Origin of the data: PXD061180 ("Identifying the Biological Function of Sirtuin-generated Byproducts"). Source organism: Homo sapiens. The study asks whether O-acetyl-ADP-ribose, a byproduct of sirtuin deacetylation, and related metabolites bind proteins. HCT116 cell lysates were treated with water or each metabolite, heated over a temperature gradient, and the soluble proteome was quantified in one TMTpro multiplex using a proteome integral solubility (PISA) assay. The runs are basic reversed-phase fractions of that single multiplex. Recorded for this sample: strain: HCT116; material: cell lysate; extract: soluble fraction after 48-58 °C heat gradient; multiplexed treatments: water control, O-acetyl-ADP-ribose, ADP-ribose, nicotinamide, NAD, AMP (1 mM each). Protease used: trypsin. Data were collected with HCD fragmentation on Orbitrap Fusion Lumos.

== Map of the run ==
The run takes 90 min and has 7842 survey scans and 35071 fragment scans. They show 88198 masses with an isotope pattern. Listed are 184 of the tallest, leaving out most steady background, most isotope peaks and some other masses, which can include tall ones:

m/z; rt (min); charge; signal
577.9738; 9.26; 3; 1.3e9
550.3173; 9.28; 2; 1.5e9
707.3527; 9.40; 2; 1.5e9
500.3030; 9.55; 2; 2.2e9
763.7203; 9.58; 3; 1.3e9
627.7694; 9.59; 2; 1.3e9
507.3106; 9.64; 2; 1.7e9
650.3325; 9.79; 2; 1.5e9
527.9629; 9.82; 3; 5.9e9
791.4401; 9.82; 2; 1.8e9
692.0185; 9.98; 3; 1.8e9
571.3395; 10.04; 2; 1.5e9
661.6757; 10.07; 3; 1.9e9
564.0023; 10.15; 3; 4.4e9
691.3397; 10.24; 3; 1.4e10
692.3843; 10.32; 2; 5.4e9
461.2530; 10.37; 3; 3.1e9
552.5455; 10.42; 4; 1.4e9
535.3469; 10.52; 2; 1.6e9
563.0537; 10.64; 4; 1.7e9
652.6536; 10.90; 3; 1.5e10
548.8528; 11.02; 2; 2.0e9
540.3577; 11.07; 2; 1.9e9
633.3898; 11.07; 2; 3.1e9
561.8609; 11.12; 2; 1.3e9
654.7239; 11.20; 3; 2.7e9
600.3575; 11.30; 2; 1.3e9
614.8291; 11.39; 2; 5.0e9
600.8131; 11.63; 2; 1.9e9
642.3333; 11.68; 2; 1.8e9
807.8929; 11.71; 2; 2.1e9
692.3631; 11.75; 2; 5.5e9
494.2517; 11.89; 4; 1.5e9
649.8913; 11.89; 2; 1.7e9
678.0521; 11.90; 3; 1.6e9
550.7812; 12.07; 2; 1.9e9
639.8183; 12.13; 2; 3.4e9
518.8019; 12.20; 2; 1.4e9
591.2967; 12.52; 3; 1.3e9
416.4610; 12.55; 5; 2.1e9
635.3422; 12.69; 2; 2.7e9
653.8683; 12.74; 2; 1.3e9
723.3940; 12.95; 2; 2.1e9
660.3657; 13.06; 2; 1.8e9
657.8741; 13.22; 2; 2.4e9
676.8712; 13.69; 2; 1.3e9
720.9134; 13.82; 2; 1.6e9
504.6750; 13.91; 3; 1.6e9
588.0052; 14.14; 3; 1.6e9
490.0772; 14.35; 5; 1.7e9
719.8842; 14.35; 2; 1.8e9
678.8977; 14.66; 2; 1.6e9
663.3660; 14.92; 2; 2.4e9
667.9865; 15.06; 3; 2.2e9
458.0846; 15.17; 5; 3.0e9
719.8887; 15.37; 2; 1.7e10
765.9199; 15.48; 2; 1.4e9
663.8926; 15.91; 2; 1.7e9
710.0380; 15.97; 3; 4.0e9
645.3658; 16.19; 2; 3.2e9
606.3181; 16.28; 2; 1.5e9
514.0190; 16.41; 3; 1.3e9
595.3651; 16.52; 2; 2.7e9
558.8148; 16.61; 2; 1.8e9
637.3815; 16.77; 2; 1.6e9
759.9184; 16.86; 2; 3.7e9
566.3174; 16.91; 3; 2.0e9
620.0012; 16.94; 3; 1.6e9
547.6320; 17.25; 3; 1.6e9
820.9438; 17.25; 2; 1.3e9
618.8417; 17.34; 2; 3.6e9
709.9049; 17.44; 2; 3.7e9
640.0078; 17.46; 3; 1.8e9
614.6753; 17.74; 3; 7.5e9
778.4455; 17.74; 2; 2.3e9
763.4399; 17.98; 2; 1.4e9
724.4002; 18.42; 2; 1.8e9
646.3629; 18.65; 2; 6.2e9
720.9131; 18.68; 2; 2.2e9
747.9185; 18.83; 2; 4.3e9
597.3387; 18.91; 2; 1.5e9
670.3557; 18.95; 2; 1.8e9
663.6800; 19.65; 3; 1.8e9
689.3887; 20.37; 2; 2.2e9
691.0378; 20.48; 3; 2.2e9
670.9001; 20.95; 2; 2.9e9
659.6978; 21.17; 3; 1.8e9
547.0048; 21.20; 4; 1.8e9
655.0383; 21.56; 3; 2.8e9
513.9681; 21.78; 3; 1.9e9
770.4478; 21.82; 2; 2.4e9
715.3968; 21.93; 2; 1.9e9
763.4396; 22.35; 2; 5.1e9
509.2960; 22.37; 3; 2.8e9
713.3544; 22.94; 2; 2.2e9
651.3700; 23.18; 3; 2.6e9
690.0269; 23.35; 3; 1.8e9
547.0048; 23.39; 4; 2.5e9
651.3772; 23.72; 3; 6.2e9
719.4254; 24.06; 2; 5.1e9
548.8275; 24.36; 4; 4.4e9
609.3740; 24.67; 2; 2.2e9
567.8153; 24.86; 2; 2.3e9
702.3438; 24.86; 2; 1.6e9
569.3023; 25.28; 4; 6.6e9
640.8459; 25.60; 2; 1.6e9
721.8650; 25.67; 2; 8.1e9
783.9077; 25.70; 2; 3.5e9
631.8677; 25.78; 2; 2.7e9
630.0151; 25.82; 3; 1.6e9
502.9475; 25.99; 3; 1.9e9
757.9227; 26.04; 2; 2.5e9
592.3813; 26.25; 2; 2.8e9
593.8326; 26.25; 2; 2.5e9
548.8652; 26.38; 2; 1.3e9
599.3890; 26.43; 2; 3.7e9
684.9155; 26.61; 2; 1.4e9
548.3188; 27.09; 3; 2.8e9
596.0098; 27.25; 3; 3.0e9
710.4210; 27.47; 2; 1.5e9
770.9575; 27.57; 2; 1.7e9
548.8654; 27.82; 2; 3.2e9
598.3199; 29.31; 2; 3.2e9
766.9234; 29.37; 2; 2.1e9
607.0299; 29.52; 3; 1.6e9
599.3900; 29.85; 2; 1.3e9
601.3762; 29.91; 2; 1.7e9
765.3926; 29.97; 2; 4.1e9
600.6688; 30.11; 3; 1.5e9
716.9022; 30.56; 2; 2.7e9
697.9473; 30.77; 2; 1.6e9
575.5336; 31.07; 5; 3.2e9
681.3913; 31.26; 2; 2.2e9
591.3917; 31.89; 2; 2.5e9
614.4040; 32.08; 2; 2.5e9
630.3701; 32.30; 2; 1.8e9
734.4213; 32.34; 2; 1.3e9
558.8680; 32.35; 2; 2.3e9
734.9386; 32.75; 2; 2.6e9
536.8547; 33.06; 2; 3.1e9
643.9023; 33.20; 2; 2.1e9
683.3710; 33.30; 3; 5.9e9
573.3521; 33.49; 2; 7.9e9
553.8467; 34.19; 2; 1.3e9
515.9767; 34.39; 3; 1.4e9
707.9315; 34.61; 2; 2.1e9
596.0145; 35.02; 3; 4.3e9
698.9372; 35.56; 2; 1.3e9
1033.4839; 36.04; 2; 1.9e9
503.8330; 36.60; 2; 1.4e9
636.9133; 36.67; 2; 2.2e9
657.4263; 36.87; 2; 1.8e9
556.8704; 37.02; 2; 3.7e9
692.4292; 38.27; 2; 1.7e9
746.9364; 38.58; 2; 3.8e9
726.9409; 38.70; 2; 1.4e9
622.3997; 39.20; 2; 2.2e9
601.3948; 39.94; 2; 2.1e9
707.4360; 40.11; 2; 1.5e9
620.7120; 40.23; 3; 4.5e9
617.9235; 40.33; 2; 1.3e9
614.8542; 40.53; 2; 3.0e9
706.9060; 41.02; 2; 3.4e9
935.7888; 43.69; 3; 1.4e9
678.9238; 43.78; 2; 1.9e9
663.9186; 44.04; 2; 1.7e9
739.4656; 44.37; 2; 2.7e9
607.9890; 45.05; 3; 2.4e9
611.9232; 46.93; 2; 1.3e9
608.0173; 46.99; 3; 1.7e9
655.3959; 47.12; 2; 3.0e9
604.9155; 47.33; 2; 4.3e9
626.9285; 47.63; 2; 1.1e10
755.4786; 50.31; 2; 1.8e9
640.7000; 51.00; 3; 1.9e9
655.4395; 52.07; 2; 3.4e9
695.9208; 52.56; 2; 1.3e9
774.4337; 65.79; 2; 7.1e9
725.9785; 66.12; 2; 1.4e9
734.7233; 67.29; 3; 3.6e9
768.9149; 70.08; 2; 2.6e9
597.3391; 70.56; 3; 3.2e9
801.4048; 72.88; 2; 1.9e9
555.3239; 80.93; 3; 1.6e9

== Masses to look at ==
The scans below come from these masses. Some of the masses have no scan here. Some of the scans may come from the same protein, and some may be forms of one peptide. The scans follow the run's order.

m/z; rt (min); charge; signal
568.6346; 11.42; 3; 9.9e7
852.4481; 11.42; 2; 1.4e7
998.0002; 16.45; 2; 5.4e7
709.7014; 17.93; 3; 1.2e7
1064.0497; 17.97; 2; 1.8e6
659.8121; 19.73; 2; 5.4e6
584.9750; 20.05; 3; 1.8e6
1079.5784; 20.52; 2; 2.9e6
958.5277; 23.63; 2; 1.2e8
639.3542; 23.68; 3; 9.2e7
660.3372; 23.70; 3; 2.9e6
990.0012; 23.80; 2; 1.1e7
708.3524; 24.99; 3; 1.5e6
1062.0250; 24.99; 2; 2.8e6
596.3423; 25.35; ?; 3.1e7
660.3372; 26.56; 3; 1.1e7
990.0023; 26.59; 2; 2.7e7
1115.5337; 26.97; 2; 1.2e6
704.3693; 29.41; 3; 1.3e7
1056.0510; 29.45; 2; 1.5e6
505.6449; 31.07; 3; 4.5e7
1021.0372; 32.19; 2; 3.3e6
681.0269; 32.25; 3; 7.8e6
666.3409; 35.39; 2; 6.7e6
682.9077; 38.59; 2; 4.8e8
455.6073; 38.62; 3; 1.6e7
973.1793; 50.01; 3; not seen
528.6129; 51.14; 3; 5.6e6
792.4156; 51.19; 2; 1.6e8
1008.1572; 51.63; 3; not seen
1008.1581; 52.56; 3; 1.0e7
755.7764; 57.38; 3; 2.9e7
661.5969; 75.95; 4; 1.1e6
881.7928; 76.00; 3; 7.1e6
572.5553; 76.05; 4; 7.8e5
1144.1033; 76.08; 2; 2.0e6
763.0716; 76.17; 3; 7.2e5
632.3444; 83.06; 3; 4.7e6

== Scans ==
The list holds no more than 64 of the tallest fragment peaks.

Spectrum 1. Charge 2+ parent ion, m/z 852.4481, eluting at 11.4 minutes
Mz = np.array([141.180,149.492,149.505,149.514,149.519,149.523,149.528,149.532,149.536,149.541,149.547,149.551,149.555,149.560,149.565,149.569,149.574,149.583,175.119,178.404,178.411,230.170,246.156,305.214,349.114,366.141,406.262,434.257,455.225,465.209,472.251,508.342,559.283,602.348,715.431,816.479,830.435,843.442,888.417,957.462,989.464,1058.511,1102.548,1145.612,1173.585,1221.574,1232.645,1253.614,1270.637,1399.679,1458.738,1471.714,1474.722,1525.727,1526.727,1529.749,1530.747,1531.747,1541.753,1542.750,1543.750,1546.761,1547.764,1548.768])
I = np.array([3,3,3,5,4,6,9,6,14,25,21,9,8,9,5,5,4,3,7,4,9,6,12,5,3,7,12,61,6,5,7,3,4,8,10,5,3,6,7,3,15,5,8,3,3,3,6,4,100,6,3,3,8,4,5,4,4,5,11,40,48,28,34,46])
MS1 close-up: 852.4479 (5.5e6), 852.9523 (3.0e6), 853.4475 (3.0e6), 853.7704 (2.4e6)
Peptide candidates:
#1 (tmtpro)-EPAITSQNSPEAR (almost certain)
From: Transcription elongation factor A protein 1 (TCEA1, P23193)
Ion assignments:
1270.637 → y12
434.257 → b1
989.464 → y9
406.262 → a1
246.156 → y2
715.431 → b4
602.348 → b3
1102.548 → y10
888.417 → y8
175.119 → y1
472.251 → y4
843.442 → precursor-H2O++
455.225 → y4-NH3
1232.645 → b9
305.214 → intact tag
816.479 → b5
1253.614 → y12-NH3
559.283 → y5
1145.612 → b8
1458.738 → b11
1173.585 → y11

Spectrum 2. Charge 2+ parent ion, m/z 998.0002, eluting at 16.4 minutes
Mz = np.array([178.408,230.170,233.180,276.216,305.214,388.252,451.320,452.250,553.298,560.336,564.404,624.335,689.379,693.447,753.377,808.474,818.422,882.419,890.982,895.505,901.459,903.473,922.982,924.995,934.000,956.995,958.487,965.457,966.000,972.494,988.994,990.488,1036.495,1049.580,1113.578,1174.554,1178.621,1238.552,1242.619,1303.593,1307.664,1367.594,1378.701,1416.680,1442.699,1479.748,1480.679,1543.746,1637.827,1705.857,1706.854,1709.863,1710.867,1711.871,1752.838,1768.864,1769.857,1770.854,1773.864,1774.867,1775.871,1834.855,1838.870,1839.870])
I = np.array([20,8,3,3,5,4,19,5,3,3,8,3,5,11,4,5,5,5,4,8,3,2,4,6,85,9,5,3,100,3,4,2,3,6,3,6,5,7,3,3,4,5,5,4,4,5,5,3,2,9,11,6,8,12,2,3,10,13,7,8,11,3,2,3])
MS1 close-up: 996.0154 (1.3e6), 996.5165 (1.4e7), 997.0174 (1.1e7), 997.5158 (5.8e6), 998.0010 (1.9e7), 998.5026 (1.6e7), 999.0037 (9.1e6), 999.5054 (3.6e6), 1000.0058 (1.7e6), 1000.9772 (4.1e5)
Peptide candidates:
#1 (tmtpro)-M(ox)TAEEM(ox)ASDELK(tmtpro) (almost certain)
From: Transcription elongation factor A protein 1 (TCEA1, P23193)
Ion assignments:
966.000 → precursor-CH4SO++
451.320 → y1
693.447 → y3
895.505 → y5
564.404 → y2
1238.552 → b9-CH4SO
1049.580 → y7-CH4SO
818.422 → b5-CH4SO
1479.748 → y11-CH4SO
452.250 → b1
808.474 → y4
1367.594 → b10-CH4SO
305.214 → intact tag
1178.621 → y8-CH4SO
882.419 → b5
689.379 → b4-CH4SO
1378.701 → y10-CH4SO
1480.679 → b11-CH4SO
1442.699 → y10
753.377 → b4
988.994 → precursor-H2O++
1307.664 → y9-CH4SO
560.336 → b3-CH4SO
624.335 → b3
1036.495 → b7-CH4SO
965.457 → b6-CH4SO
1543.746 → y11
553.298 → b2
1113.578 → y7
1242.619 → y8

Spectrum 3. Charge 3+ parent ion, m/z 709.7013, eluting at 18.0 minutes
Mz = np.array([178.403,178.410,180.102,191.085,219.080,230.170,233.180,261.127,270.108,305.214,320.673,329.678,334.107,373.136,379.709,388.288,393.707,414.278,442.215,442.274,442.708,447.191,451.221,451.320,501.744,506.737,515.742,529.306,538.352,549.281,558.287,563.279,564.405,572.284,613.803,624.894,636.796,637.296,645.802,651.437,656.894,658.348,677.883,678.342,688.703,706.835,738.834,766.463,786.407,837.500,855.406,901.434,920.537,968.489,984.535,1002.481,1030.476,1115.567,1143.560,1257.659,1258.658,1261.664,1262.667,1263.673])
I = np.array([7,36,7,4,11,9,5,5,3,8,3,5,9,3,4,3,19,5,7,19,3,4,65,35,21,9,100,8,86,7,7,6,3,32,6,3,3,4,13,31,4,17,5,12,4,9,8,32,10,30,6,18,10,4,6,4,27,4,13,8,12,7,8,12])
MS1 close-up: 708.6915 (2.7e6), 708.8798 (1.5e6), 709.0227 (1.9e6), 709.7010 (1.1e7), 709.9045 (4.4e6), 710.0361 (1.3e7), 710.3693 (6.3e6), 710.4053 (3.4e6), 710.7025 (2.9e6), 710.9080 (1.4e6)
Peptide candidates:
#1 (tmtpro)-HSEQDELM(ox)ADISK(tmtpro) (almost certain)
From: Melanoma inhibitory activity protein 2 (MIA2, Q96PC5)
Ion assignments:
515.742 → b6++
538.352 → y2
451.221 → b5++
451.320 → y1
766.463 → y4
572.284 → b7++
651.437 → y3
837.500 → y5
1030.476 → b6
393.707 → b4++
442.274 → b1
901.434 → b5
658.348 → b3
645.802 → b8++
1143.560 → b7
219.080 → int(M(ox)A)
786.407 → b4
920.537 → y6-CH4SO
506.737 → b6-H2O++
334.107 → int(M(ox)AD)
738.834 → b10++
305.214 → intact tag
529.306 → b2
442.215 → b5-H2O++
563.279 → b7-H2O++
984.535 → y6
261.127 → int(LM(ox))
329.678 → b3++
414.278 → a1
191.085 → int(M(ox)A-CO)
447.191 → int(LM(ox)AD)
1115.567 → a7
1002.481 → a6
637.296 → b8-H2O++ isotope
636.796 → b8-H2O++
320.673 → b3-H2O++
373.136 → int(EQD)
442.708 → b5-NH3++

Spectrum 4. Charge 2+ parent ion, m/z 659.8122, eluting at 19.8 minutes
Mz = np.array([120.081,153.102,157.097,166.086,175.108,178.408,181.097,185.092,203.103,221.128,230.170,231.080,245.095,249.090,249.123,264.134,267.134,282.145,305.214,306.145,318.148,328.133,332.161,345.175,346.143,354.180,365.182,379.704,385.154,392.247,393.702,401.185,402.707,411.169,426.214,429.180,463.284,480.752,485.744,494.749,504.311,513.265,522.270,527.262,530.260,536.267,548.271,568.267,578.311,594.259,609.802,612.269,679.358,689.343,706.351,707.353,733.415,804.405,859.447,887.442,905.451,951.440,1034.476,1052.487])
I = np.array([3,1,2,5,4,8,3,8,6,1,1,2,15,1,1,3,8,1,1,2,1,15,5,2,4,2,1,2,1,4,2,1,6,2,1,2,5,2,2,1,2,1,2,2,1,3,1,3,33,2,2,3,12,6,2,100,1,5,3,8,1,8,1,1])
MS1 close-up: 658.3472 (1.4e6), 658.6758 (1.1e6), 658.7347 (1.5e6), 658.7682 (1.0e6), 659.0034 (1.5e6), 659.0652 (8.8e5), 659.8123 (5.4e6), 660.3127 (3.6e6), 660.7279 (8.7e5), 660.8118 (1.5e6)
Peptide candidates:
#1 (tmtpro)-SADEPM(ox)TTF (almost certain)
From: Transcription elongation factor A protein 1 (TCEA1, P23193) (or a close relative)
Ion assignments:
707.353 → b4
578.311 → b3
245.095 → int(PM(ox))
328.133 → int(PM(ox)T-H2O)
679.358 → a4
267.134 → y2
951.440 → b6
185.092 → int(TT-H2O)
887.442 → b6-CH4SO
203.103 → int(TT)
689.343 → b4-H2O
463.284 → b2
166.086 → y1
804.405 → b5
175.108 → int(TT-CO)
392.247 → b1
346.143 → int(PM(ox)T)
612.269 → y5
120.081 → F immonium
231.080 → int(M(ox)T-H2O)
594.259 → y5-H2O
249.123 → y2-H2O
548.271 → y5-CH4SO
305.214 → intact tag
1034.476 → b7-H2O
249.090 → int(M(ox)T)
1052.487 → b7

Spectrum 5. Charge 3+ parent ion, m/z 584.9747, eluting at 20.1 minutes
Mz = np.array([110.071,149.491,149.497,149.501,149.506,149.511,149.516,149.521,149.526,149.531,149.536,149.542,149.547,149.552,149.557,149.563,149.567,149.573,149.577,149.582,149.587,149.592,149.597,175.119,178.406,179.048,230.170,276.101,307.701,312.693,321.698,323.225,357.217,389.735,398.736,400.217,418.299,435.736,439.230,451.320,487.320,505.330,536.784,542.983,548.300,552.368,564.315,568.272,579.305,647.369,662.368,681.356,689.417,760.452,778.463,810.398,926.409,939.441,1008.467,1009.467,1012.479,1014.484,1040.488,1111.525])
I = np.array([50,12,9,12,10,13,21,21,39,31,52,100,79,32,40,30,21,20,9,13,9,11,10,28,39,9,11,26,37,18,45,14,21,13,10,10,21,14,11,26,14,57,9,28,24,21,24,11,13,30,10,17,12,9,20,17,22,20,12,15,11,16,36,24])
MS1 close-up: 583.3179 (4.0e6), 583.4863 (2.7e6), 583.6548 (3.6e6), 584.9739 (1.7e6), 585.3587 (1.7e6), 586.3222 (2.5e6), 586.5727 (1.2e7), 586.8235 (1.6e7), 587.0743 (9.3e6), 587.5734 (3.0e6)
Peptide candidates:
#1 (tmtpro)-ISHATEELETYR (almost certain)
From: Melanoma inhibitory activity protein 2 (MIA2, Q96PC5) (or a close relative)
Ion assignments:
505.330 → b2
110.071 → H immonium
321.698 → b3++
1040.488 → y8
175.119 → y1
1111.525 → y9
418.299 → b1
357.217 → b4++
939.441 → y7
312.693 → b3-H2O++
681.356 → y5
810.398 → y6
487.320 → b2-H2O
439.230 → y3
568.272 → y4
398.736 → b5-H2O++
536.784 → b7++

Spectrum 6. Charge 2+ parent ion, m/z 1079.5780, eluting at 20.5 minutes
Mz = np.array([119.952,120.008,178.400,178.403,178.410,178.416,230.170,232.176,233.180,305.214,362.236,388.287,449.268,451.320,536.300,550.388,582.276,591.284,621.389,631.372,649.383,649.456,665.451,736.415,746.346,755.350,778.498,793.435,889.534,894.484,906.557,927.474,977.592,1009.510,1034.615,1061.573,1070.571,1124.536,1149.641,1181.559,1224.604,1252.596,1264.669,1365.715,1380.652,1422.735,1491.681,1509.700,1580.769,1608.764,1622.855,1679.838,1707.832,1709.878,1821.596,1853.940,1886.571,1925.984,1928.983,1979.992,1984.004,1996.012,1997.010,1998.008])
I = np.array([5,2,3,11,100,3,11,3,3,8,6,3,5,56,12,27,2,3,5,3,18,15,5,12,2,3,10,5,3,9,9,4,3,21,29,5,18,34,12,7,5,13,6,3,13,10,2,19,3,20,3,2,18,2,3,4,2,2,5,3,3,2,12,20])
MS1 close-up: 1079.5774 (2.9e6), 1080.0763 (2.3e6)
Peptide candidates:
#1 (tmtpro)-GSSLSGTDDGAQEVVK(tmtpro) (almost certain)
From: Brefeldin A-inhibited guanine nucleotide-exchange protein 2 (ARFGEF2, Q9Y6D5)
Ion assignments:
451.320 → y1
1124.536 → b9
1034.615 → y7
550.388 → y2
1009.510 → b8
1608.764 → b14
1509.700 → b13
1070.571 → precursor-H2O++
1707.832 → b15
649.383 → b4
649.456 → y3
1252.596 → b11
1380.652 → b12
1149.641 → y8
536.300 → b3
736.415 → b5
1422.735 → y11
778.498 → y4
894.484 → b7
906.557 → y5
305.214 → intact tag
1181.559 → b10
1264.669 → y9
362.236 → b1
793.435 → b6
449.268 → b2
1224.604 → a11
621.389 → a4
1580.769 → a14
977.592 → y6
631.372 → b4-H2O
889.534 → y5-NH3
1622.855 → y13
1365.715 → y10
1491.681 → b13-H2O
1709.878 → y14
1679.838 → a15

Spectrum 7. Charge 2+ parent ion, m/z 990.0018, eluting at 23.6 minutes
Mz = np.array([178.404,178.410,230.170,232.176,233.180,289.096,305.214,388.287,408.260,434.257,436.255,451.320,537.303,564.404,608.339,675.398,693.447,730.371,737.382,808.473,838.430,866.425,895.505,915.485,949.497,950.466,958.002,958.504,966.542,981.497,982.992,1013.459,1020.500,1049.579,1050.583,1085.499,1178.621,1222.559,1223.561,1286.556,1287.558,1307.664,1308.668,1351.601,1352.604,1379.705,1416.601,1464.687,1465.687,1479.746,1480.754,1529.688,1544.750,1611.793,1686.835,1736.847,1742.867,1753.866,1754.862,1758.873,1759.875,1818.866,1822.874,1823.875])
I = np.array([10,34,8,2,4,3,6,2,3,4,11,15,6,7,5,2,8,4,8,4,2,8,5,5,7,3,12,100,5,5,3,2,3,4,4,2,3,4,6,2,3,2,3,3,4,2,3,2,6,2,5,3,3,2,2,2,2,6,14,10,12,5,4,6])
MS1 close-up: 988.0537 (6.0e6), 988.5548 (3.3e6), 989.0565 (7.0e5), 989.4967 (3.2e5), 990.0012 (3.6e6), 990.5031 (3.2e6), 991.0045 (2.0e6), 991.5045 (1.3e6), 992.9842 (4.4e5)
Relative to scan 2, this peptide measures about 16.00 Da lighter. Recurring here: scan 2's y1, y2, y3, y4 and y5. Moved by the same mass: that scan's b1 to 436.255, b2 to 537.303, b3 to 608.339, b4 to 737.382, b5 to 866.425.
Peptide candidates:
#1 (tmtpro)-MTAEEM(ox)ASDELK(tmtpro) (almost certain)
From: Transcription elongation factor A protein 1 (TCEA1, P23193)
Ion assignments:
451.320 → y1
958.002 → precursor-CH4SO++
436.255 → b1
693.447 → y3
737.382 → b4
866.425 → b5
564.404 → y2
305.214 → intact tag
1223.561 → b9-CH4SO isotope
537.303 → b2
981.497 → precursor-NH3++
895.505 → y5
608.339 → b3
966.542 → y6
808.473 → y4
1222.559 → b9-CH4SO
1352.604 → b10-CH4SO isotope
1050.583 → y7-CH4SO isotope
1049.579 → y7-CH4SO
1351.601 → b10-CH4SO
408.260 → a1
1287.558 → b9 isotope
1020.500 → b7-CH4SO
1178.621 → y8-CH4SO
1308.668 → y9-CH4SO isotope
1286.556 → b9
1479.746 → y11-CH4SO
1464.687 → b11-CH4SO
838.430 → a5
1307.664 → y9-CH4SO
1013.459 → b6

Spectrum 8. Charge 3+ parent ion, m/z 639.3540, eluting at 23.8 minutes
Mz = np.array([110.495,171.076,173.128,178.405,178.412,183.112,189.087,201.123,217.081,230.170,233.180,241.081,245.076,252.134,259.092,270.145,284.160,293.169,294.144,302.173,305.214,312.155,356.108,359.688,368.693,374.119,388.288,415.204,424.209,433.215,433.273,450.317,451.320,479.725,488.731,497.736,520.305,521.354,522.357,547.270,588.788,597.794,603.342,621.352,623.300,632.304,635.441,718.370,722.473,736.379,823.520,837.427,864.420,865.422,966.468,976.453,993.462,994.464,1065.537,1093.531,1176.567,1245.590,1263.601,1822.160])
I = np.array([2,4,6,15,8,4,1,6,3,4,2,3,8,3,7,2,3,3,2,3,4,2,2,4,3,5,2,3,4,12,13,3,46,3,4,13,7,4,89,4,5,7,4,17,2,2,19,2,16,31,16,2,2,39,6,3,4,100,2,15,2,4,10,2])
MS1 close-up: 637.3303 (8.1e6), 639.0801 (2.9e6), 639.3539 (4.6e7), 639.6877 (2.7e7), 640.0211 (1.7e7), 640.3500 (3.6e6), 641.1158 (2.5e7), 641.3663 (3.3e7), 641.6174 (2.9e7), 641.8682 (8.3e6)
Peptide candidates:
#1 (tmtpro)-QSTDEEVTSLAK(tmtpro) (almost certain)
From: Transcription elongation factor A protein 1 (TCEA1, P23193)
Ion assignments:
994.464 → b6
522.357 → y2
451.320 → y1
865.422 → b5
736.379 → b4
635.441 → y3
621.352 → b3
823.520 → y5
722.473 → y4
1093.531 → b7
433.273 → b1
1263.601 → b9-H2O
245.076 → int(DE)
259.092 → int(EE)
520.305 → b2
966.468 → a6
201.123 → int(VT)
173.128 → int(VT-CO)
374.119 → int(DEE)
171.076 → int(ST-H2O)
305.214 → intact tag
183.112 → int(VT-H2O)
603.342 → b3-H2O
976.453 → b6-H2O
241.081 → int(EE-H2O)
302.173 → int(TSL)
217.081 → int(TD)
284.160 → int(TSL-H2O)
356.108 → int(DEE-H2O)
837.427 → a5
1065.537 → a7
1176.567 → b8-H2O
718.370 → b4-H2O
189.087 → int(ST)

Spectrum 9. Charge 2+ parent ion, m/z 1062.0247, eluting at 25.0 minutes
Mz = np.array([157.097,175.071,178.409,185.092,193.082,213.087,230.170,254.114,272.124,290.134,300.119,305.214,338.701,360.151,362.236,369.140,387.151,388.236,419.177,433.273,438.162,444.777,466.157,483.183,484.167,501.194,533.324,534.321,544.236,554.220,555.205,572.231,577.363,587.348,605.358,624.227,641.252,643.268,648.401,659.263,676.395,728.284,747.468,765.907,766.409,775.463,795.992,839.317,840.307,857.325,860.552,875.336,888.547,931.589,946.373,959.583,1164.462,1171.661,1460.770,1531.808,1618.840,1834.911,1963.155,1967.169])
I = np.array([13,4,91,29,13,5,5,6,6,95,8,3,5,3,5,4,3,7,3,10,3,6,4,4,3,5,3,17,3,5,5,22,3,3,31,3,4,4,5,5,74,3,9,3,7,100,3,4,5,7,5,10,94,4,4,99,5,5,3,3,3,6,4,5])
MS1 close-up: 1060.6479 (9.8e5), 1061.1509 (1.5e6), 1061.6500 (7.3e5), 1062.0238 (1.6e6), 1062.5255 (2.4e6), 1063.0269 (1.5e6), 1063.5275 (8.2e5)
Peptide candidates:
#1 (tmtpro)-GATAAVLAPDSSNASSEPSS (almost certain)
From: Selenide, water dikinase 2 (SEPHS2, Q99611)
Ion assignments:
775.463 → b6
959.583 → b8
290.134 → y3
888.547 → b7
676.395 → b5
605.358 → b4
185.092 → int(PS)
572.231 → int(PDSSNA)
534.321 → b3
193.082 → y2
157.097 → int(PS-CO)
433.273 → b2
747.468 → a6
300.119 → int(PDS)
272.124 → y3-H2O
501.194 → int(PDSSN)
213.087 → int(PD)
1164.462 → y12
860.552 → a7
362.236 → b1
1171.661 → b10
648.401 → a5
175.071 → y2-H2O
931.589 → a8
577.363 → a4
360.151 → int(SSNA)
387.151 → int(PDSS)
419.177 → y4
587.348 → b4-H2O
305.214 → intact tag

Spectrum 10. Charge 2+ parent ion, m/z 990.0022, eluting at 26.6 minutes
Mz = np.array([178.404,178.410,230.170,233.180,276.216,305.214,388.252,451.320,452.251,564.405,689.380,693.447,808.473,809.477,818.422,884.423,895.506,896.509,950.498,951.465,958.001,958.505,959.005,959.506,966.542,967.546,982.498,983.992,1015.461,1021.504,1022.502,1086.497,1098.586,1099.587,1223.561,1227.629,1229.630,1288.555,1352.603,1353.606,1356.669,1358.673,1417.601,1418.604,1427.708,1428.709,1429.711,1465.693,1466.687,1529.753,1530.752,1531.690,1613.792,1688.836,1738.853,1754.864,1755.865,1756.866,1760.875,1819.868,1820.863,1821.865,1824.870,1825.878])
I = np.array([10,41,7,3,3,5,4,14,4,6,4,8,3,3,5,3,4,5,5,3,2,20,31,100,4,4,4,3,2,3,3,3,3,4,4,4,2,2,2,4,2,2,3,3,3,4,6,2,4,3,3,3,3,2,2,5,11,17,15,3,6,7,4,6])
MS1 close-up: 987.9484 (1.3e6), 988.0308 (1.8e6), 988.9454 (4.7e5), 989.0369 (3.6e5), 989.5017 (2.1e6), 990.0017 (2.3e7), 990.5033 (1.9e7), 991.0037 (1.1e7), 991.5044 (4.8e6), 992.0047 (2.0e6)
The same precursor as scan 7, but 3 min later. A modification may sit on another residue here, which would move the fragments between the two sites. Recurring here: scan 7's y1, y2, y3, y4, y5 and y6.
Peptide candidates:
#1 (tmtpro)-M(ox)TAEEMASDELK(tmtpro) (highly likely)
From: Transcription elongation factor A protein 1 (TCEA1, P23193)
Ion assignments:
451.320 → y1
693.447 → y3
564.405 → y2
305.214 → intact tag
896.509 → y5 isotope
818.422 → b5-CH4SO
895.506 → y5
967.546 → y6 isotope
966.542 → y6
689.380 → b4-CH4SO
452.251 → b1
809.477 → y4 isotope
808.473 → y4
958.001 → precursor-CH4SO++

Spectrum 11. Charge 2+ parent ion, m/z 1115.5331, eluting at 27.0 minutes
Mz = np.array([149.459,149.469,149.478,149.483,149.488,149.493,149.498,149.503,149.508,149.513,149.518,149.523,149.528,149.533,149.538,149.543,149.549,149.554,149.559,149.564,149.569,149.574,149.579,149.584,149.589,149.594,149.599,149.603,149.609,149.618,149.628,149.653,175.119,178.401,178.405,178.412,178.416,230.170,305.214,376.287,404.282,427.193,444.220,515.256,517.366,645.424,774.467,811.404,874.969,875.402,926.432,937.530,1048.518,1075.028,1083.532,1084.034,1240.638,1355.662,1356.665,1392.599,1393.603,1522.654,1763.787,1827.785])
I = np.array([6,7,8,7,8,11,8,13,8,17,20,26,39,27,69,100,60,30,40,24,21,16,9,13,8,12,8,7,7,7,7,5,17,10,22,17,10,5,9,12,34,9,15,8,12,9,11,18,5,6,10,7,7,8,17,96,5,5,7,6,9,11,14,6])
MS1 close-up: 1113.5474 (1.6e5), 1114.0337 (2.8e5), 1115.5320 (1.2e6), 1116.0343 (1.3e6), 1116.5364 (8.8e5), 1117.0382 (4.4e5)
Peptide candidates:
#1 (tmtpro)-VLQEYTSDDM(ox)NVAPGDR (highly likely)
From: Brefeldin A-inhibited guanine nucleotide-exchange protein 2 (ARFGEF2, Q9Y6D5)
Ion assignments:
404.282 → b1
811.404 → y8-CH4SO
1083.532 → precursor-CH4SO++
175.119 → y1
444.220 → y4
517.366 → b2
376.287 → a1
774.467 → b4
926.432 → y9-CH4SO
1393.603 → y13-CH4SO isotope
305.214 → intact tag
427.193 → y4-NH3
645.424 → b3
515.256 → y5
1356.665 → b9 isotope
937.530 → b5
1392.599 → y13-CH4SO
875.402 → y8
1355.662 → b9
1240.638 → b8

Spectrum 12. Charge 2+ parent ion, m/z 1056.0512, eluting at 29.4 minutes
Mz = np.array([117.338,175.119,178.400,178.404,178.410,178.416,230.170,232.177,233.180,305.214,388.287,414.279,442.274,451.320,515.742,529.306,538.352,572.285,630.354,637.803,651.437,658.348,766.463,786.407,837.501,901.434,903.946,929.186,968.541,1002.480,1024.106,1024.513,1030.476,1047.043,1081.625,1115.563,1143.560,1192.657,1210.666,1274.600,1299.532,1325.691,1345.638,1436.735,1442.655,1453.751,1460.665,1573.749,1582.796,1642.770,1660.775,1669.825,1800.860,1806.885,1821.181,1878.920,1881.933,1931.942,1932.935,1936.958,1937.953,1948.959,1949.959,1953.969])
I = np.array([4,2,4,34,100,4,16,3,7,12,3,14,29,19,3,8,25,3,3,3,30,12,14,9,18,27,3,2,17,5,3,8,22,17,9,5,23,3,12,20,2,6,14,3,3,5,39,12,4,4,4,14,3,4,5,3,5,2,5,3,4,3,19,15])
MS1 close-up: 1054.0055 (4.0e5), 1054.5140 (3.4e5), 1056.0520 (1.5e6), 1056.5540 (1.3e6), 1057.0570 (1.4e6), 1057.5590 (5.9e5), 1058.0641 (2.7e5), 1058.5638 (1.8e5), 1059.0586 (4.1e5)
Relative to scan 3, this peptide measures about 15.99 Da lighter. Shared peaks include scan 3's b6++, b7, b7++, y1, y2, y3, y4 and y5. Moved by the same mass, divided by the ion's charge: that scan's b8++ to 637.803, y6 to 968.541.
Peptide candidates:
#1 (tmtpro)-HSEQDELMADISK(tmtpro) (almost certain)
From: Melanoma inhibitory activity protein 2 (MIA2, Q96PC5)
Ion assignments:
1460.665 → b10
651.437 → y3
442.274 → b1
901.434 → b5
538.352 → y2
1143.560 → b7
1030.476 → b6
1274.600 → b8
451.320 → y1
837.501 → y5
1047.043 → precursor-H2O++
968.541 → y6
1669.825 → y12
1345.638 → b9
414.279 → a1
766.463 → y4
1210.666 → y8
305.214 → intact tag
1573.749 → b11
658.348 → b3
1081.625 → y7
786.407 → b4
529.306 → b2
1325.691 → y9
1002.480 → a6
1115.563 → a7
1453.751 → y10
1582.796 → y11
1660.775 → b12
1642.770 → b12-H2O
515.742 → b6++
630.354 → a3
1442.655 → b10-H2O
1436.735 → y10-NH3
572.285 → b7++
637.803 → b8++
1192.657 → y8-H2O

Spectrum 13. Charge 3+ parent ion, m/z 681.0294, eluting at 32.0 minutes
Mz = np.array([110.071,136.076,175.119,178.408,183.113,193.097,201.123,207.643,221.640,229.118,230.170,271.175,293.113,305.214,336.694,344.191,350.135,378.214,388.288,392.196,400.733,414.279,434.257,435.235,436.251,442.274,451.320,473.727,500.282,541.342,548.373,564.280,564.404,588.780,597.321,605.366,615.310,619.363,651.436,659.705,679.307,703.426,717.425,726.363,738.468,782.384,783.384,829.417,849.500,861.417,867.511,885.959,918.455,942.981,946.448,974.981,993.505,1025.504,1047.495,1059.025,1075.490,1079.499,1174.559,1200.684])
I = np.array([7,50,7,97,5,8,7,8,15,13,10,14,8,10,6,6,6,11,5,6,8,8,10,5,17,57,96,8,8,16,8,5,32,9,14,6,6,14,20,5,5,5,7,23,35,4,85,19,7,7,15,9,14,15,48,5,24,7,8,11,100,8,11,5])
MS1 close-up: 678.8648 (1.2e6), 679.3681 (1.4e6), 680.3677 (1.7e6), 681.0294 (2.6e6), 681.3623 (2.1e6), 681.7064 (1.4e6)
Peptide candidates:
#1 (tmtpro)-EYEGYEVESSLK(tmtpro) (highly likely)
From: Melanoma inhibitory activity protein 2 (MIA2, Q96PC5) (or a close relative)
Ion assignments:
1075.490 → b6
451.320 → y1
783.384 → b4
136.076 → Y immonium
946.448 → b5
738.468 → y4
564.404 → y2
726.363 → b3
651.436 → y3
867.511 → y5
597.321 → b2
918.455 → a5
229.118 → int(EV)
1174.559 → b7
434.257 → b1
305.214 → intact tag
1047.495 → a6
293.113 → int(YE)
201.123 → int(SL)
849.500 → y5-H2O
350.135 → int(YEG)
183.113 → int(SL-H2O)

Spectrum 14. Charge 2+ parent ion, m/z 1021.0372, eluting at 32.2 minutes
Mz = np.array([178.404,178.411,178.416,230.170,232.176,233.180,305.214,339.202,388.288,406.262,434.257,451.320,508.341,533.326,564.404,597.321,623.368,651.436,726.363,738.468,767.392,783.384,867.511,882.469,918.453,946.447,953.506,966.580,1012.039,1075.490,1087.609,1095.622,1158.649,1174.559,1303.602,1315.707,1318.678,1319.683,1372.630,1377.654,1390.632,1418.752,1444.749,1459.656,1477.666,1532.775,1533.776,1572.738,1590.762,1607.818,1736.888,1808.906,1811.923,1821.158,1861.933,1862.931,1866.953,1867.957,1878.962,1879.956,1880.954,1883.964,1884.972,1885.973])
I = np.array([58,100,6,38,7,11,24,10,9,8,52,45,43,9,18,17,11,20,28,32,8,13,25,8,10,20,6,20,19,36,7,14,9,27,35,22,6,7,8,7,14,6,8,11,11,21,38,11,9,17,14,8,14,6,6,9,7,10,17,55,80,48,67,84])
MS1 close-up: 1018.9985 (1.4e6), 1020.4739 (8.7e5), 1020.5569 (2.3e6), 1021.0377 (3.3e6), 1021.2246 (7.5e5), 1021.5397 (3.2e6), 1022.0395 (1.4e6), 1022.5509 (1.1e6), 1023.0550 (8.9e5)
The same neutral mass as scan 13, in a different charge state and at about the same time. The peaks in common include scan 13's b5, b6, b7, y1, y2, y3, y4 and y5.
Peptide candidates:
#1 (tmtpro)-EYEGYEVESSLK(tmtpro) (almost certain)
From: Melanoma inhibitory activity protein 2 (MIA2, Q96PC5) (or a close relative)
Ion assignments:
434.257 → b1
451.320 → y1
1075.490 → b6
1303.602 → b8
738.468 → y4
726.363 → b3
1174.559 → b7
867.511 → y5
305.214 → intact tag
1315.707 → y9
651.436 → y3
946.447 → b5
966.580 → y6
1012.039 → precursor-H2O++
564.404 → y2
1607.818 → y11
597.321 → b2
1095.622 → y7
1390.632 → b9
783.384 → b4
1459.656 → b10-H2O
1477.666 → b10
1572.738 → b11-H2O
918.453 → a5
1590.762 → b11
1444.749 → y10
406.262 → a1
1372.630 → b9-H2O

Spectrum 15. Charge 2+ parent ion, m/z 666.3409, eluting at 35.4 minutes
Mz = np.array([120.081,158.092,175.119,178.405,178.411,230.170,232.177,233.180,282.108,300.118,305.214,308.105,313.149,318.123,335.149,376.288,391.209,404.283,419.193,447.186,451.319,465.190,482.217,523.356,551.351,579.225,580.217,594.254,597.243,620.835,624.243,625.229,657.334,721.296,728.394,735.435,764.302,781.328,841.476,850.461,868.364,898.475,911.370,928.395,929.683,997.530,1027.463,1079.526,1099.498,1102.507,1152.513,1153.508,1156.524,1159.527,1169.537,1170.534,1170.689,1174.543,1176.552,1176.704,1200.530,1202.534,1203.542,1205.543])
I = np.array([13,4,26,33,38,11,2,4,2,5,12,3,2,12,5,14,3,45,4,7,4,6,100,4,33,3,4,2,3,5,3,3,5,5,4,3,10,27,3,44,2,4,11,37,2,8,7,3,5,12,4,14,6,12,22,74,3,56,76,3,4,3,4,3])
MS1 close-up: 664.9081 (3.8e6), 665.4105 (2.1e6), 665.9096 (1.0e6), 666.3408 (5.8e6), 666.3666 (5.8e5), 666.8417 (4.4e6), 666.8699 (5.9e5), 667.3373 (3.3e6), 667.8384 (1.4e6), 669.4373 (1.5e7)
Peptide candidates:
#1 (tmtpro)-VFPSDFC(cam)R (almost certain)
From: Lysosome membrane protein 2 (SCARB2, Q14108)
Ion assignments:
482.217 → y3
404.283 → b1
850.461 → b5
928.395 → y7
551.351 → b2
781.328 → y6
175.119 → y1
376.288 → a1
120.081 → F immonium
318.123 → y2-NH3
305.214 → intact tag
911.370 → y7-NH3
764.302 → y6-NH3
997.530 → b6
447.186 → int(FPSD)
465.190 → y3-NH3
300.118 → int(PSD)
335.149 → y2
657.334 → precursor-H2O++
158.092 → y1-NH3
580.217 → y4-NH3
523.356 → a2
308.105 → int(FC(cam))
597.243 → y4
735.435 → b4
282.108 → int(PSD-H2O)

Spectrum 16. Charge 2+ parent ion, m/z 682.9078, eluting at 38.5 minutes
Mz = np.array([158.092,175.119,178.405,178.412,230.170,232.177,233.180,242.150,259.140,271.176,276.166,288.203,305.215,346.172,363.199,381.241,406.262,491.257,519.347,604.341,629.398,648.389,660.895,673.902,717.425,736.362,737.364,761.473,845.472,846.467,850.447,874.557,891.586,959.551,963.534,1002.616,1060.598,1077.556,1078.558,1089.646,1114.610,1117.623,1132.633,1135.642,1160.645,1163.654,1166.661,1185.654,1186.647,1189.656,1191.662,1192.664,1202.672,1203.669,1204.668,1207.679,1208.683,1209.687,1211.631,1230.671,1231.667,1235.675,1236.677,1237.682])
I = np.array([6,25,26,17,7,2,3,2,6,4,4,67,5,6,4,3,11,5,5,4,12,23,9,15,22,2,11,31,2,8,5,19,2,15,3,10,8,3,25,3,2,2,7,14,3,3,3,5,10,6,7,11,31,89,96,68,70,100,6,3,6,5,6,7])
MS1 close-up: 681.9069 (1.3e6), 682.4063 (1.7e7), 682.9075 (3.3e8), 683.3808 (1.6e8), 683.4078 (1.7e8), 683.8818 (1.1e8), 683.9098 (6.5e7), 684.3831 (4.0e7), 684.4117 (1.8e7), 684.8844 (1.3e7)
Peptide candidates:
#1 (tmtpro)-TLELLQSTR (almost certain)
From: Transcription elongation factor A protein 1 (TCEA1, P23193)
Ion assignments:
761.473 → b4
175.119 → y1
648.389 → b3
717.425 → y6
874.557 → b5
959.551 → y8
673.902 → precursor-H2O++
406.262 → b1
1002.616 → b6
846.467 → y7
346.172 → y3-NH3
158.092 → y1-NH3
259.140 → y2-NH3
491.257 → y4
519.347 → b2
305.215 → intact tag
363.199 → y3
604.341 → y5
276.166 → y2
1089.646 → b7

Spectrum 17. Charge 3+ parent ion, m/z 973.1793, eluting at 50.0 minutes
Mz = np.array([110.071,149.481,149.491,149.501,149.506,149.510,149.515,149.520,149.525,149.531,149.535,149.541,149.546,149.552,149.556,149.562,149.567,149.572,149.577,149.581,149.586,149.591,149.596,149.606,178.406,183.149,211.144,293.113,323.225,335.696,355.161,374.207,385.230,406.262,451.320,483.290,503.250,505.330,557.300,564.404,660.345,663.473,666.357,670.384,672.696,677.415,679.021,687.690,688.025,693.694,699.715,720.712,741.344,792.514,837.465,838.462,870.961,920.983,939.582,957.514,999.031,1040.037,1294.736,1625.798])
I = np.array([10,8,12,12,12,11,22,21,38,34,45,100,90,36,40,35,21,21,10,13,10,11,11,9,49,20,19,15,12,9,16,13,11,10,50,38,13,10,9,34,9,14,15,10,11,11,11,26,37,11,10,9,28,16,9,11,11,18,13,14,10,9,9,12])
Peptide candidates:
#1 (tmtpro)-TVSSGTQTTVQDDPEQFEVIK(tmtpro) (highly likely)
From: Brefeldin A-inhibited guanine nucleotide-exchange protein 2 (ARFGEF2, Q9Y6D5)
Ion assignments:
451.320 → y1
564.404 → y2
792.514 → y4
663.473 → y3
939.582 → y5
505.330 → b2
406.262 → b1
837.465 → b6

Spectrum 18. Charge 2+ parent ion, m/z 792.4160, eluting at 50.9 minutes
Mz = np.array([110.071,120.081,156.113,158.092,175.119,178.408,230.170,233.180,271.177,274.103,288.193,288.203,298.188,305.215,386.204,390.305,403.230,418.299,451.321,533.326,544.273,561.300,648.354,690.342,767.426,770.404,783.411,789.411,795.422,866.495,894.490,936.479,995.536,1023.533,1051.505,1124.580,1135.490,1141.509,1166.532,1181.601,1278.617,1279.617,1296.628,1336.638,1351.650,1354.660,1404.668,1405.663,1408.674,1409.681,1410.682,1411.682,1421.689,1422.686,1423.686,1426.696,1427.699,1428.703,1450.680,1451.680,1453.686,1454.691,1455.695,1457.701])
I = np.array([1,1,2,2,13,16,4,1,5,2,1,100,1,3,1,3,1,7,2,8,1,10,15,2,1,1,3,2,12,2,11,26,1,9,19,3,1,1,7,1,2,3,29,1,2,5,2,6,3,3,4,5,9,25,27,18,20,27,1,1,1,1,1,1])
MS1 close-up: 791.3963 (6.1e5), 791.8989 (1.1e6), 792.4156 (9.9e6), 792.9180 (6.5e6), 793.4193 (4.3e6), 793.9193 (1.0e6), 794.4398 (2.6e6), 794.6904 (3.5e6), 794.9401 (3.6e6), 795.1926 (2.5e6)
Peptide candidates:
#1 (tmtpro)-LDDFVETGDIR (almost certain)
From: Lysosome membrane protein 2 (SCARB2, Q14108)
Ion assignments:
288.203 → y2
1296.628 → b9
936.479 → y8
1051.505 → y9
648.354 → b3
175.119 → y1
795.422 → b4
894.490 → b5
561.300 → y5
1023.533 → b6
533.326 → b2
1166.532 → y10
418.299 → b1
271.177 → y2-NH3
305.215 → intact tag
783.411 → precursor-H2O++
1124.580 → b7
390.305 → a1
690.342 → y6
274.103 → int(TGD)
866.495 → a5
789.411 → y7
158.092 → y1-NH3
1278.617 → b9-H2O
767.426 → a4
386.204 → y3-NH3
1181.601 → b8
403.230 → y3
544.273 → y5-NH3
995.536 → a6
120.081 → F immonium

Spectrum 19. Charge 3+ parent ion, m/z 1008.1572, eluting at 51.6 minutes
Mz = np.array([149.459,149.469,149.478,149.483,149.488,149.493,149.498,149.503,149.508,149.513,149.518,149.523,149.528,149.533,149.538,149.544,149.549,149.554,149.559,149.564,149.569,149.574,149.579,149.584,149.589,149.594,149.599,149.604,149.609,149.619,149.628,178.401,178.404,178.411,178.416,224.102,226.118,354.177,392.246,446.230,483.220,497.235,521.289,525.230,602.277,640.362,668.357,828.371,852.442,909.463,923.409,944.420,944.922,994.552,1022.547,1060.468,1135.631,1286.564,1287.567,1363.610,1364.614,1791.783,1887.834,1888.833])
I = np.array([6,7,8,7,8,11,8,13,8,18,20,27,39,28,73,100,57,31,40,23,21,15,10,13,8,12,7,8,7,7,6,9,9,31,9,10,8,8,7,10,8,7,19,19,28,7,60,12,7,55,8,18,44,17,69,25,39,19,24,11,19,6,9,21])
Peptide candidates:
#1 (tmtpro)-SEFPSGLIPPSNEPATEHPEPQQET (highly likely)
From: Melanoma inhibitory activity protein 2 (MIA2, Q96PC5)
Ion assignments:
1022.547 → b7
668.357 → b3
909.463 → b6
1135.631 → b8
602.277 → y5
525.230 → int(PPSNE)
521.289 → b2
944.420 → y17++
994.552 → a7
828.371 → y7
1363.610 → y12
1887.834 → y17
354.177 → int(PQQ)
483.220 → y8++
852.442 → b5
392.246 → b1
640.362 → a3

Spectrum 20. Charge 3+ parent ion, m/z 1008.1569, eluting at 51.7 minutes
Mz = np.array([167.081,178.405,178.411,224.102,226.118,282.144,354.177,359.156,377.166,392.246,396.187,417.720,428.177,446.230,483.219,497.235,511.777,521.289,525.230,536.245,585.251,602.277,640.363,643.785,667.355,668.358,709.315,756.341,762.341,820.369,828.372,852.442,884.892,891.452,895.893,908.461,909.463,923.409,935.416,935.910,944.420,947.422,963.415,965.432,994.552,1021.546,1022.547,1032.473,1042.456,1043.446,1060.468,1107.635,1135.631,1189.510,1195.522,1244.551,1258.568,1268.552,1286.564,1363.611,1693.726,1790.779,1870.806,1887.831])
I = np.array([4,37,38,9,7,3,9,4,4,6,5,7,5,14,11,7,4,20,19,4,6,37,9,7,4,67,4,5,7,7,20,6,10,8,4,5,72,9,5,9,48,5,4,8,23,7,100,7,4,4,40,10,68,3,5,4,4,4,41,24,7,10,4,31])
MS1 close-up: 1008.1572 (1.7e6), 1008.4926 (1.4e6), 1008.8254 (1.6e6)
Same precursor as scan 19 and at about the same time. Shared peaks include scan 19's b7, b8, y5, y7, y8++, y12, y17 and y17++.
Peptide candidates:
#1 (tmtpro)-SEFPSGLIPPSNEPATEHPEPQQET (almost certain)
From: Melanoma inhibitory activity protein 2 (MIA2, Q96PC5)
Ion assignments:
1022.547 → b7
909.463 → b6
1135.631 → b8
668.358 → b3
944.420 → y17++
602.277 → y5
1887.831 → y17
1363.611 → y12
994.552 → a7
521.289 → b2
828.372 → y7
525.230 → int(PPSNE)
483.219 → y8++
1107.635 → a8
1790.779 → y16
935.910 → y17-NH3++
640.363 → a3
354.177 → int(PQQ)
965.432 → y8
891.452 → b6-H2O
226.118 → int(PQ)
1693.726 → y15
585.251 → y5-NH3
392.246 → b1
852.442 → b5
935.416 → y17-H2O++
428.177 → int(PSNE)
396.187 → int(PPSN)
1195.522 → y10
947.422 → y8-H2O
359.156 → y3-H2O
377.166 → y3
709.315 → int(PEPQQE)
536.245 → int(PATEH)
1870.806 → y17-NH3
895.893 → y16++
282.144 → int(PPS)

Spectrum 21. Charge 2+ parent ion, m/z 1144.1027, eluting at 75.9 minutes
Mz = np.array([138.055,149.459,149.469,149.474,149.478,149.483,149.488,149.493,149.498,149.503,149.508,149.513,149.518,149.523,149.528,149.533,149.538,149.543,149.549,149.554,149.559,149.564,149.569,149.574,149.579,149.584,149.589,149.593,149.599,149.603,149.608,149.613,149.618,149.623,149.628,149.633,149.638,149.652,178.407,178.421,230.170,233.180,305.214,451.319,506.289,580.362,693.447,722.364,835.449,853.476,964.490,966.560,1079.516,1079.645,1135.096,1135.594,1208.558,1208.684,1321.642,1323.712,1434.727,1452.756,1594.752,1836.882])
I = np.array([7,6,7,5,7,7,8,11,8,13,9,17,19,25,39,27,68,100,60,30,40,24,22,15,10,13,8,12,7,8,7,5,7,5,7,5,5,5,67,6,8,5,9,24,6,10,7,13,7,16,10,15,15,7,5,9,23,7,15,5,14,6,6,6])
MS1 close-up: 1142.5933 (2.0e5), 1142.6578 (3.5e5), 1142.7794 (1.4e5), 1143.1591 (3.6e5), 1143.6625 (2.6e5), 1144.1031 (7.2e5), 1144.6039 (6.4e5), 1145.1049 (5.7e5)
Peptide candidates:
#1 (tmtpro)-SNSELEDEILC(cam)LEK(tmtpro) (almost certain)
From: Melanoma inhibitory activity protein 2 (MIA2, Q96PC5) (or a close relative)
Ion assignments:
451.319 → y1
1208.558 → b8
853.476 → y4
1079.516 → b7
1321.642 → b9
966.560 → y5
1434.727 → b10
722.364 → b4
580.362 → y2
964.490 → b6
305.214 → intact tag
1135.594 → precursor-NH3++
1079.645 → y6
693.447 → y3
1208.684 → y7
835.449 → b5
1594.752 → b11
506.289 → b2
1836.882 → b13
1452.756 → y9
1323.712 → y8
1135.096 → precursor-H2O++

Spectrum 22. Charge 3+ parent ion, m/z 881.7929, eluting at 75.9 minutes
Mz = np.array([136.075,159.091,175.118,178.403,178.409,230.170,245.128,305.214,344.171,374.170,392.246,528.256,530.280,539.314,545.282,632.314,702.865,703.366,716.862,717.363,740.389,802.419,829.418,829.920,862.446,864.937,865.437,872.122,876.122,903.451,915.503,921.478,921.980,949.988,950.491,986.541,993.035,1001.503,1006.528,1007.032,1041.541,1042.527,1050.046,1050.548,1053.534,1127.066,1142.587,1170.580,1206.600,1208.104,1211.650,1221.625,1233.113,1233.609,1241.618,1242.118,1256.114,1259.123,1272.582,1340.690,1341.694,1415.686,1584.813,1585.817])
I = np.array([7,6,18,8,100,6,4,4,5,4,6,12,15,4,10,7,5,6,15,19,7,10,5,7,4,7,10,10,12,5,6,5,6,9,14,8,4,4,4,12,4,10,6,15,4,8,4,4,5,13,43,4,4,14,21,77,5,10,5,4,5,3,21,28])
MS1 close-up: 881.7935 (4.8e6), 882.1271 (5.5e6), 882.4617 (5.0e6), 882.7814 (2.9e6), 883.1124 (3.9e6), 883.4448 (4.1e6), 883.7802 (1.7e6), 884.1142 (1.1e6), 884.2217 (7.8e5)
Peptide candidates:
#1 (tmtpro)-SFSNYRPFEPQALGLSPSWR (almost certain)
From: Selenide, water dikinase 2 (SEPHS2, Q99611)
Ion assignments:
1211.650 → y11
1585.817 → y14 isotope
1584.813 → y14
717.363 → b9++ isotope
175.118 → y1
716.862 → b9++
530.280 → b6++
950.491 → b14++ isotope
528.256 → y4-NH3
876.122 → precursor-NH3+++
802.419 → y7
1042.527 → b6-NH3
545.282 → y4
865.437 → b12++ isotope
949.988 → b14++
986.541 → y9
740.389 → b4
864.937 → b12++
136.075 → Y immonium
829.920 → b11++ isotope
632.314 → y5
921.980 → b13++ isotope
915.503 → y8
159.091 → W immonium
1050.046 → b16++
392.246 → b1
1341.694 → y12 isotope
903.451 → b5
921.478 → b13++
829.418 → b11++
344.171 → y2-NH3
539.314 → b2
374.170 → int(PFE)
1041.541 → b6-H2O
1006.528 → b15++
862.446 → y15-NH3++
1340.690 → y12
305.214 → intact tag
1415.686 → b9-NH3

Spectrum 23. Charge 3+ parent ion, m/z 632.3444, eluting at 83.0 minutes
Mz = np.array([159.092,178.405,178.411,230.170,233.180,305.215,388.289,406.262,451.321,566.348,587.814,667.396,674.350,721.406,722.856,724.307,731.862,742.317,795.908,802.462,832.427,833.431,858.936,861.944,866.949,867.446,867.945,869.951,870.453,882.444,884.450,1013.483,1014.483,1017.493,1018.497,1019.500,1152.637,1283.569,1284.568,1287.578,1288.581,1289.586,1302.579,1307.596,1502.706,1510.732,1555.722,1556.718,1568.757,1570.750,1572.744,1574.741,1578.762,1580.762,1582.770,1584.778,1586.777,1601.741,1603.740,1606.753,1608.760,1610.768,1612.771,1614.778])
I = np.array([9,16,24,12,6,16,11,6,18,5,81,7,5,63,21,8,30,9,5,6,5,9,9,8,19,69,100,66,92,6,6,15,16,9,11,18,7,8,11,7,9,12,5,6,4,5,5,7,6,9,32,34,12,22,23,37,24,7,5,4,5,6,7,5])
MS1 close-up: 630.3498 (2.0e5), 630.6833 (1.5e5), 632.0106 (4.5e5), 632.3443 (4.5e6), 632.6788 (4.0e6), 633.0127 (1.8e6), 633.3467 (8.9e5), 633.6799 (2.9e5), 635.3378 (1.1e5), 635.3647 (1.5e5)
Peptide candidates: no reliable match

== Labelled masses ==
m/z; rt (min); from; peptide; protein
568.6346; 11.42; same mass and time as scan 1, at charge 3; (tmtpro)-EPAITSQNSPEAR; TCEA1
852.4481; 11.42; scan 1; (tmtpro)-EPAITSQNSPEAR; TCEA1
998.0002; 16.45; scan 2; (tmtpro)-M(ox)TAEEM(ox)ASDELK(tmtpro); TCEA1
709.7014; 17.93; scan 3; (tmtpro)-HSEQDELM(ox)ADISK(tmtpro); MIA2
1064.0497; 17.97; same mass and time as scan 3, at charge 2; (tmtpro)-HSEQDELM(ox)ADISK(tmtpro); MIA2
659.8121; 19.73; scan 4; (tmtpro)-SADEPM(ox)TTF; TCEA1 (or a close relative)
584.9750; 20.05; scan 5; (tmtpro)-ISHATEELETYR; MIA2 (or a close relative)
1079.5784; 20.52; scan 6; (tmtpro)-GSSLSGTDDGAQEVVK(tmtpro); ARFGEF2
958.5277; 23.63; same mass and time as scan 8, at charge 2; (tmtpro)-QSTDEEVTSLAK(tmtpro); TCEA1
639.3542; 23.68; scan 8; (tmtpro)-QSTDEEVTSLAK(tmtpro); TCEA1
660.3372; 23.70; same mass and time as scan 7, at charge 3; (tmtpro)-MTAEEM(ox)ASDELK(tmtpro); TCEA1
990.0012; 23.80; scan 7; (tmtpro)-MTAEEM(ox)ASDELK(tmtpro); TCEA1
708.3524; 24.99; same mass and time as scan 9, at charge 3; (tmtpro)-GATAAVLAPDSSNASSEPSS; SEPHS2
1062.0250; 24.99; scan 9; (tmtpro)-GATAAVLAPDSSNASSEPSS; SEPHS2
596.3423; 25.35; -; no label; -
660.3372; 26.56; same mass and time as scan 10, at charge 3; (tmtpro)-M(ox)TAEEMASDELK(tmtpro); TCEA1
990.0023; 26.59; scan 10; (tmtpro)-M(ox)TAEEMASDELK(tmtpro); TCEA1
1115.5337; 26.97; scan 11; (tmtpro)-VLQEYTSDDM(ox)NVAPGDR; ARFGEF2
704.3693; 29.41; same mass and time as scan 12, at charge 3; (tmtpro)-HSEQDELMADISK(tmtpro); MIA2
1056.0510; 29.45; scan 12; (tmtpro)-HSEQDELMADISK(tmtpro); MIA2
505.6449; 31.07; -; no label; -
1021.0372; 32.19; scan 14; (tmtpro)-EYEGYEVESSLK(tmtpro); MIA2 (or a close relative)
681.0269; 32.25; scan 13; (tmtpro)-EYEGYEVESSLK(tmtpro); MIA2 (or a close relative)
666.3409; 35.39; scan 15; (tmtpro)-VFPSDFC(cam)R; SCARB2
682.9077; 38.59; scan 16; (tmtpro)-TLELLQSTR; TCEA1
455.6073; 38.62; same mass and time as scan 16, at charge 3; (tmtpro)-TLELLQSTR; TCEA1
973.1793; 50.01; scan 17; (tmtpro)-TVSSGTQTTVQDDPEQFEVIK(tmtpro); ARFGEF2
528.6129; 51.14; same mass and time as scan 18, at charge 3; (tmtpro)-LDDFVETGDIR; SCARB2
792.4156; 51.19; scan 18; (tmtpro)-LDDFVETGDIR; SCARB2
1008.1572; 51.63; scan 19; (tmtpro)-SEFPSGLIPPSNEPATEHPEPQQET; MIA2
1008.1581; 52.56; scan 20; (tmtpro)-SEFPSGLIPPSNEPATEHPEPQQET; MIA2
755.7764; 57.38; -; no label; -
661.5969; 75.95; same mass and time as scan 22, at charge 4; (tmtpro)-SFSNYRPFEPQALGLSPSWR; SEPHS2
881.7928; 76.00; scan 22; (tmtpro)-SFSNYRPFEPQALGLSPSWR; SEPHS2
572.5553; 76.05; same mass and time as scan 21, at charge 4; (tmtpro)-SNSELEDEILC(cam)LEK(tmtpro); MIA2 (or a close relative)
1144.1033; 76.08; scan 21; (tmtpro)-SNSELEDEILC(cam)LEK(tmtpro); MIA2 (or a close relative)
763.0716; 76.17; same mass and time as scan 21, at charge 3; (tmtpro)-SNSELEDEILC(cam)LEK(tmtpro); MIA2 (or a close relative)
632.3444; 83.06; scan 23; no label; -

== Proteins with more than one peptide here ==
- Scans 1, 2, 4, 7, 8, 10 and 16: 5 peptides of Transcription elongation factor A protein 1 (TCEA1, P23193). These scans cover residues 37-45, 56-67, 92-104, 223-234 and 280-288 of its 301 residues. 1 of the peptides could also come from a close relative.
- Scans 3, 5, 12, 13, 14, 19, 20 and 21: 5 peptides of Melanoma inhibitory activity protein 2 (MIA2, Q96PC5). These scans cover residues 710-721, 745-758, 767-779, 1029-1040 and 1388-1412 of its 1412 residues. 3 of the peptides could also come from a close relative.
- Scans 6, 11 and 17: 3 peptides of Brefeldin A-inhibited guanine nucleotide-exchange protein 2 (ARFGEF2, Q9Y6D5). These scans cover residues 275-290, 621-641 and 1307-1323 of its 1785 residues.
- Scans 9 and 22: 2 peptides of Selenide, water dikinase 2 (SEPHS2, Q99611). These scans cover residues 31-50 and 429-448 of its 448 residues.
- Scans 15 and 18: 2 peptides of Lysosome membrane protein 2 (SCARB2, Q14108). These scans cover residues 268-275 and 392-402 of its 478 residues.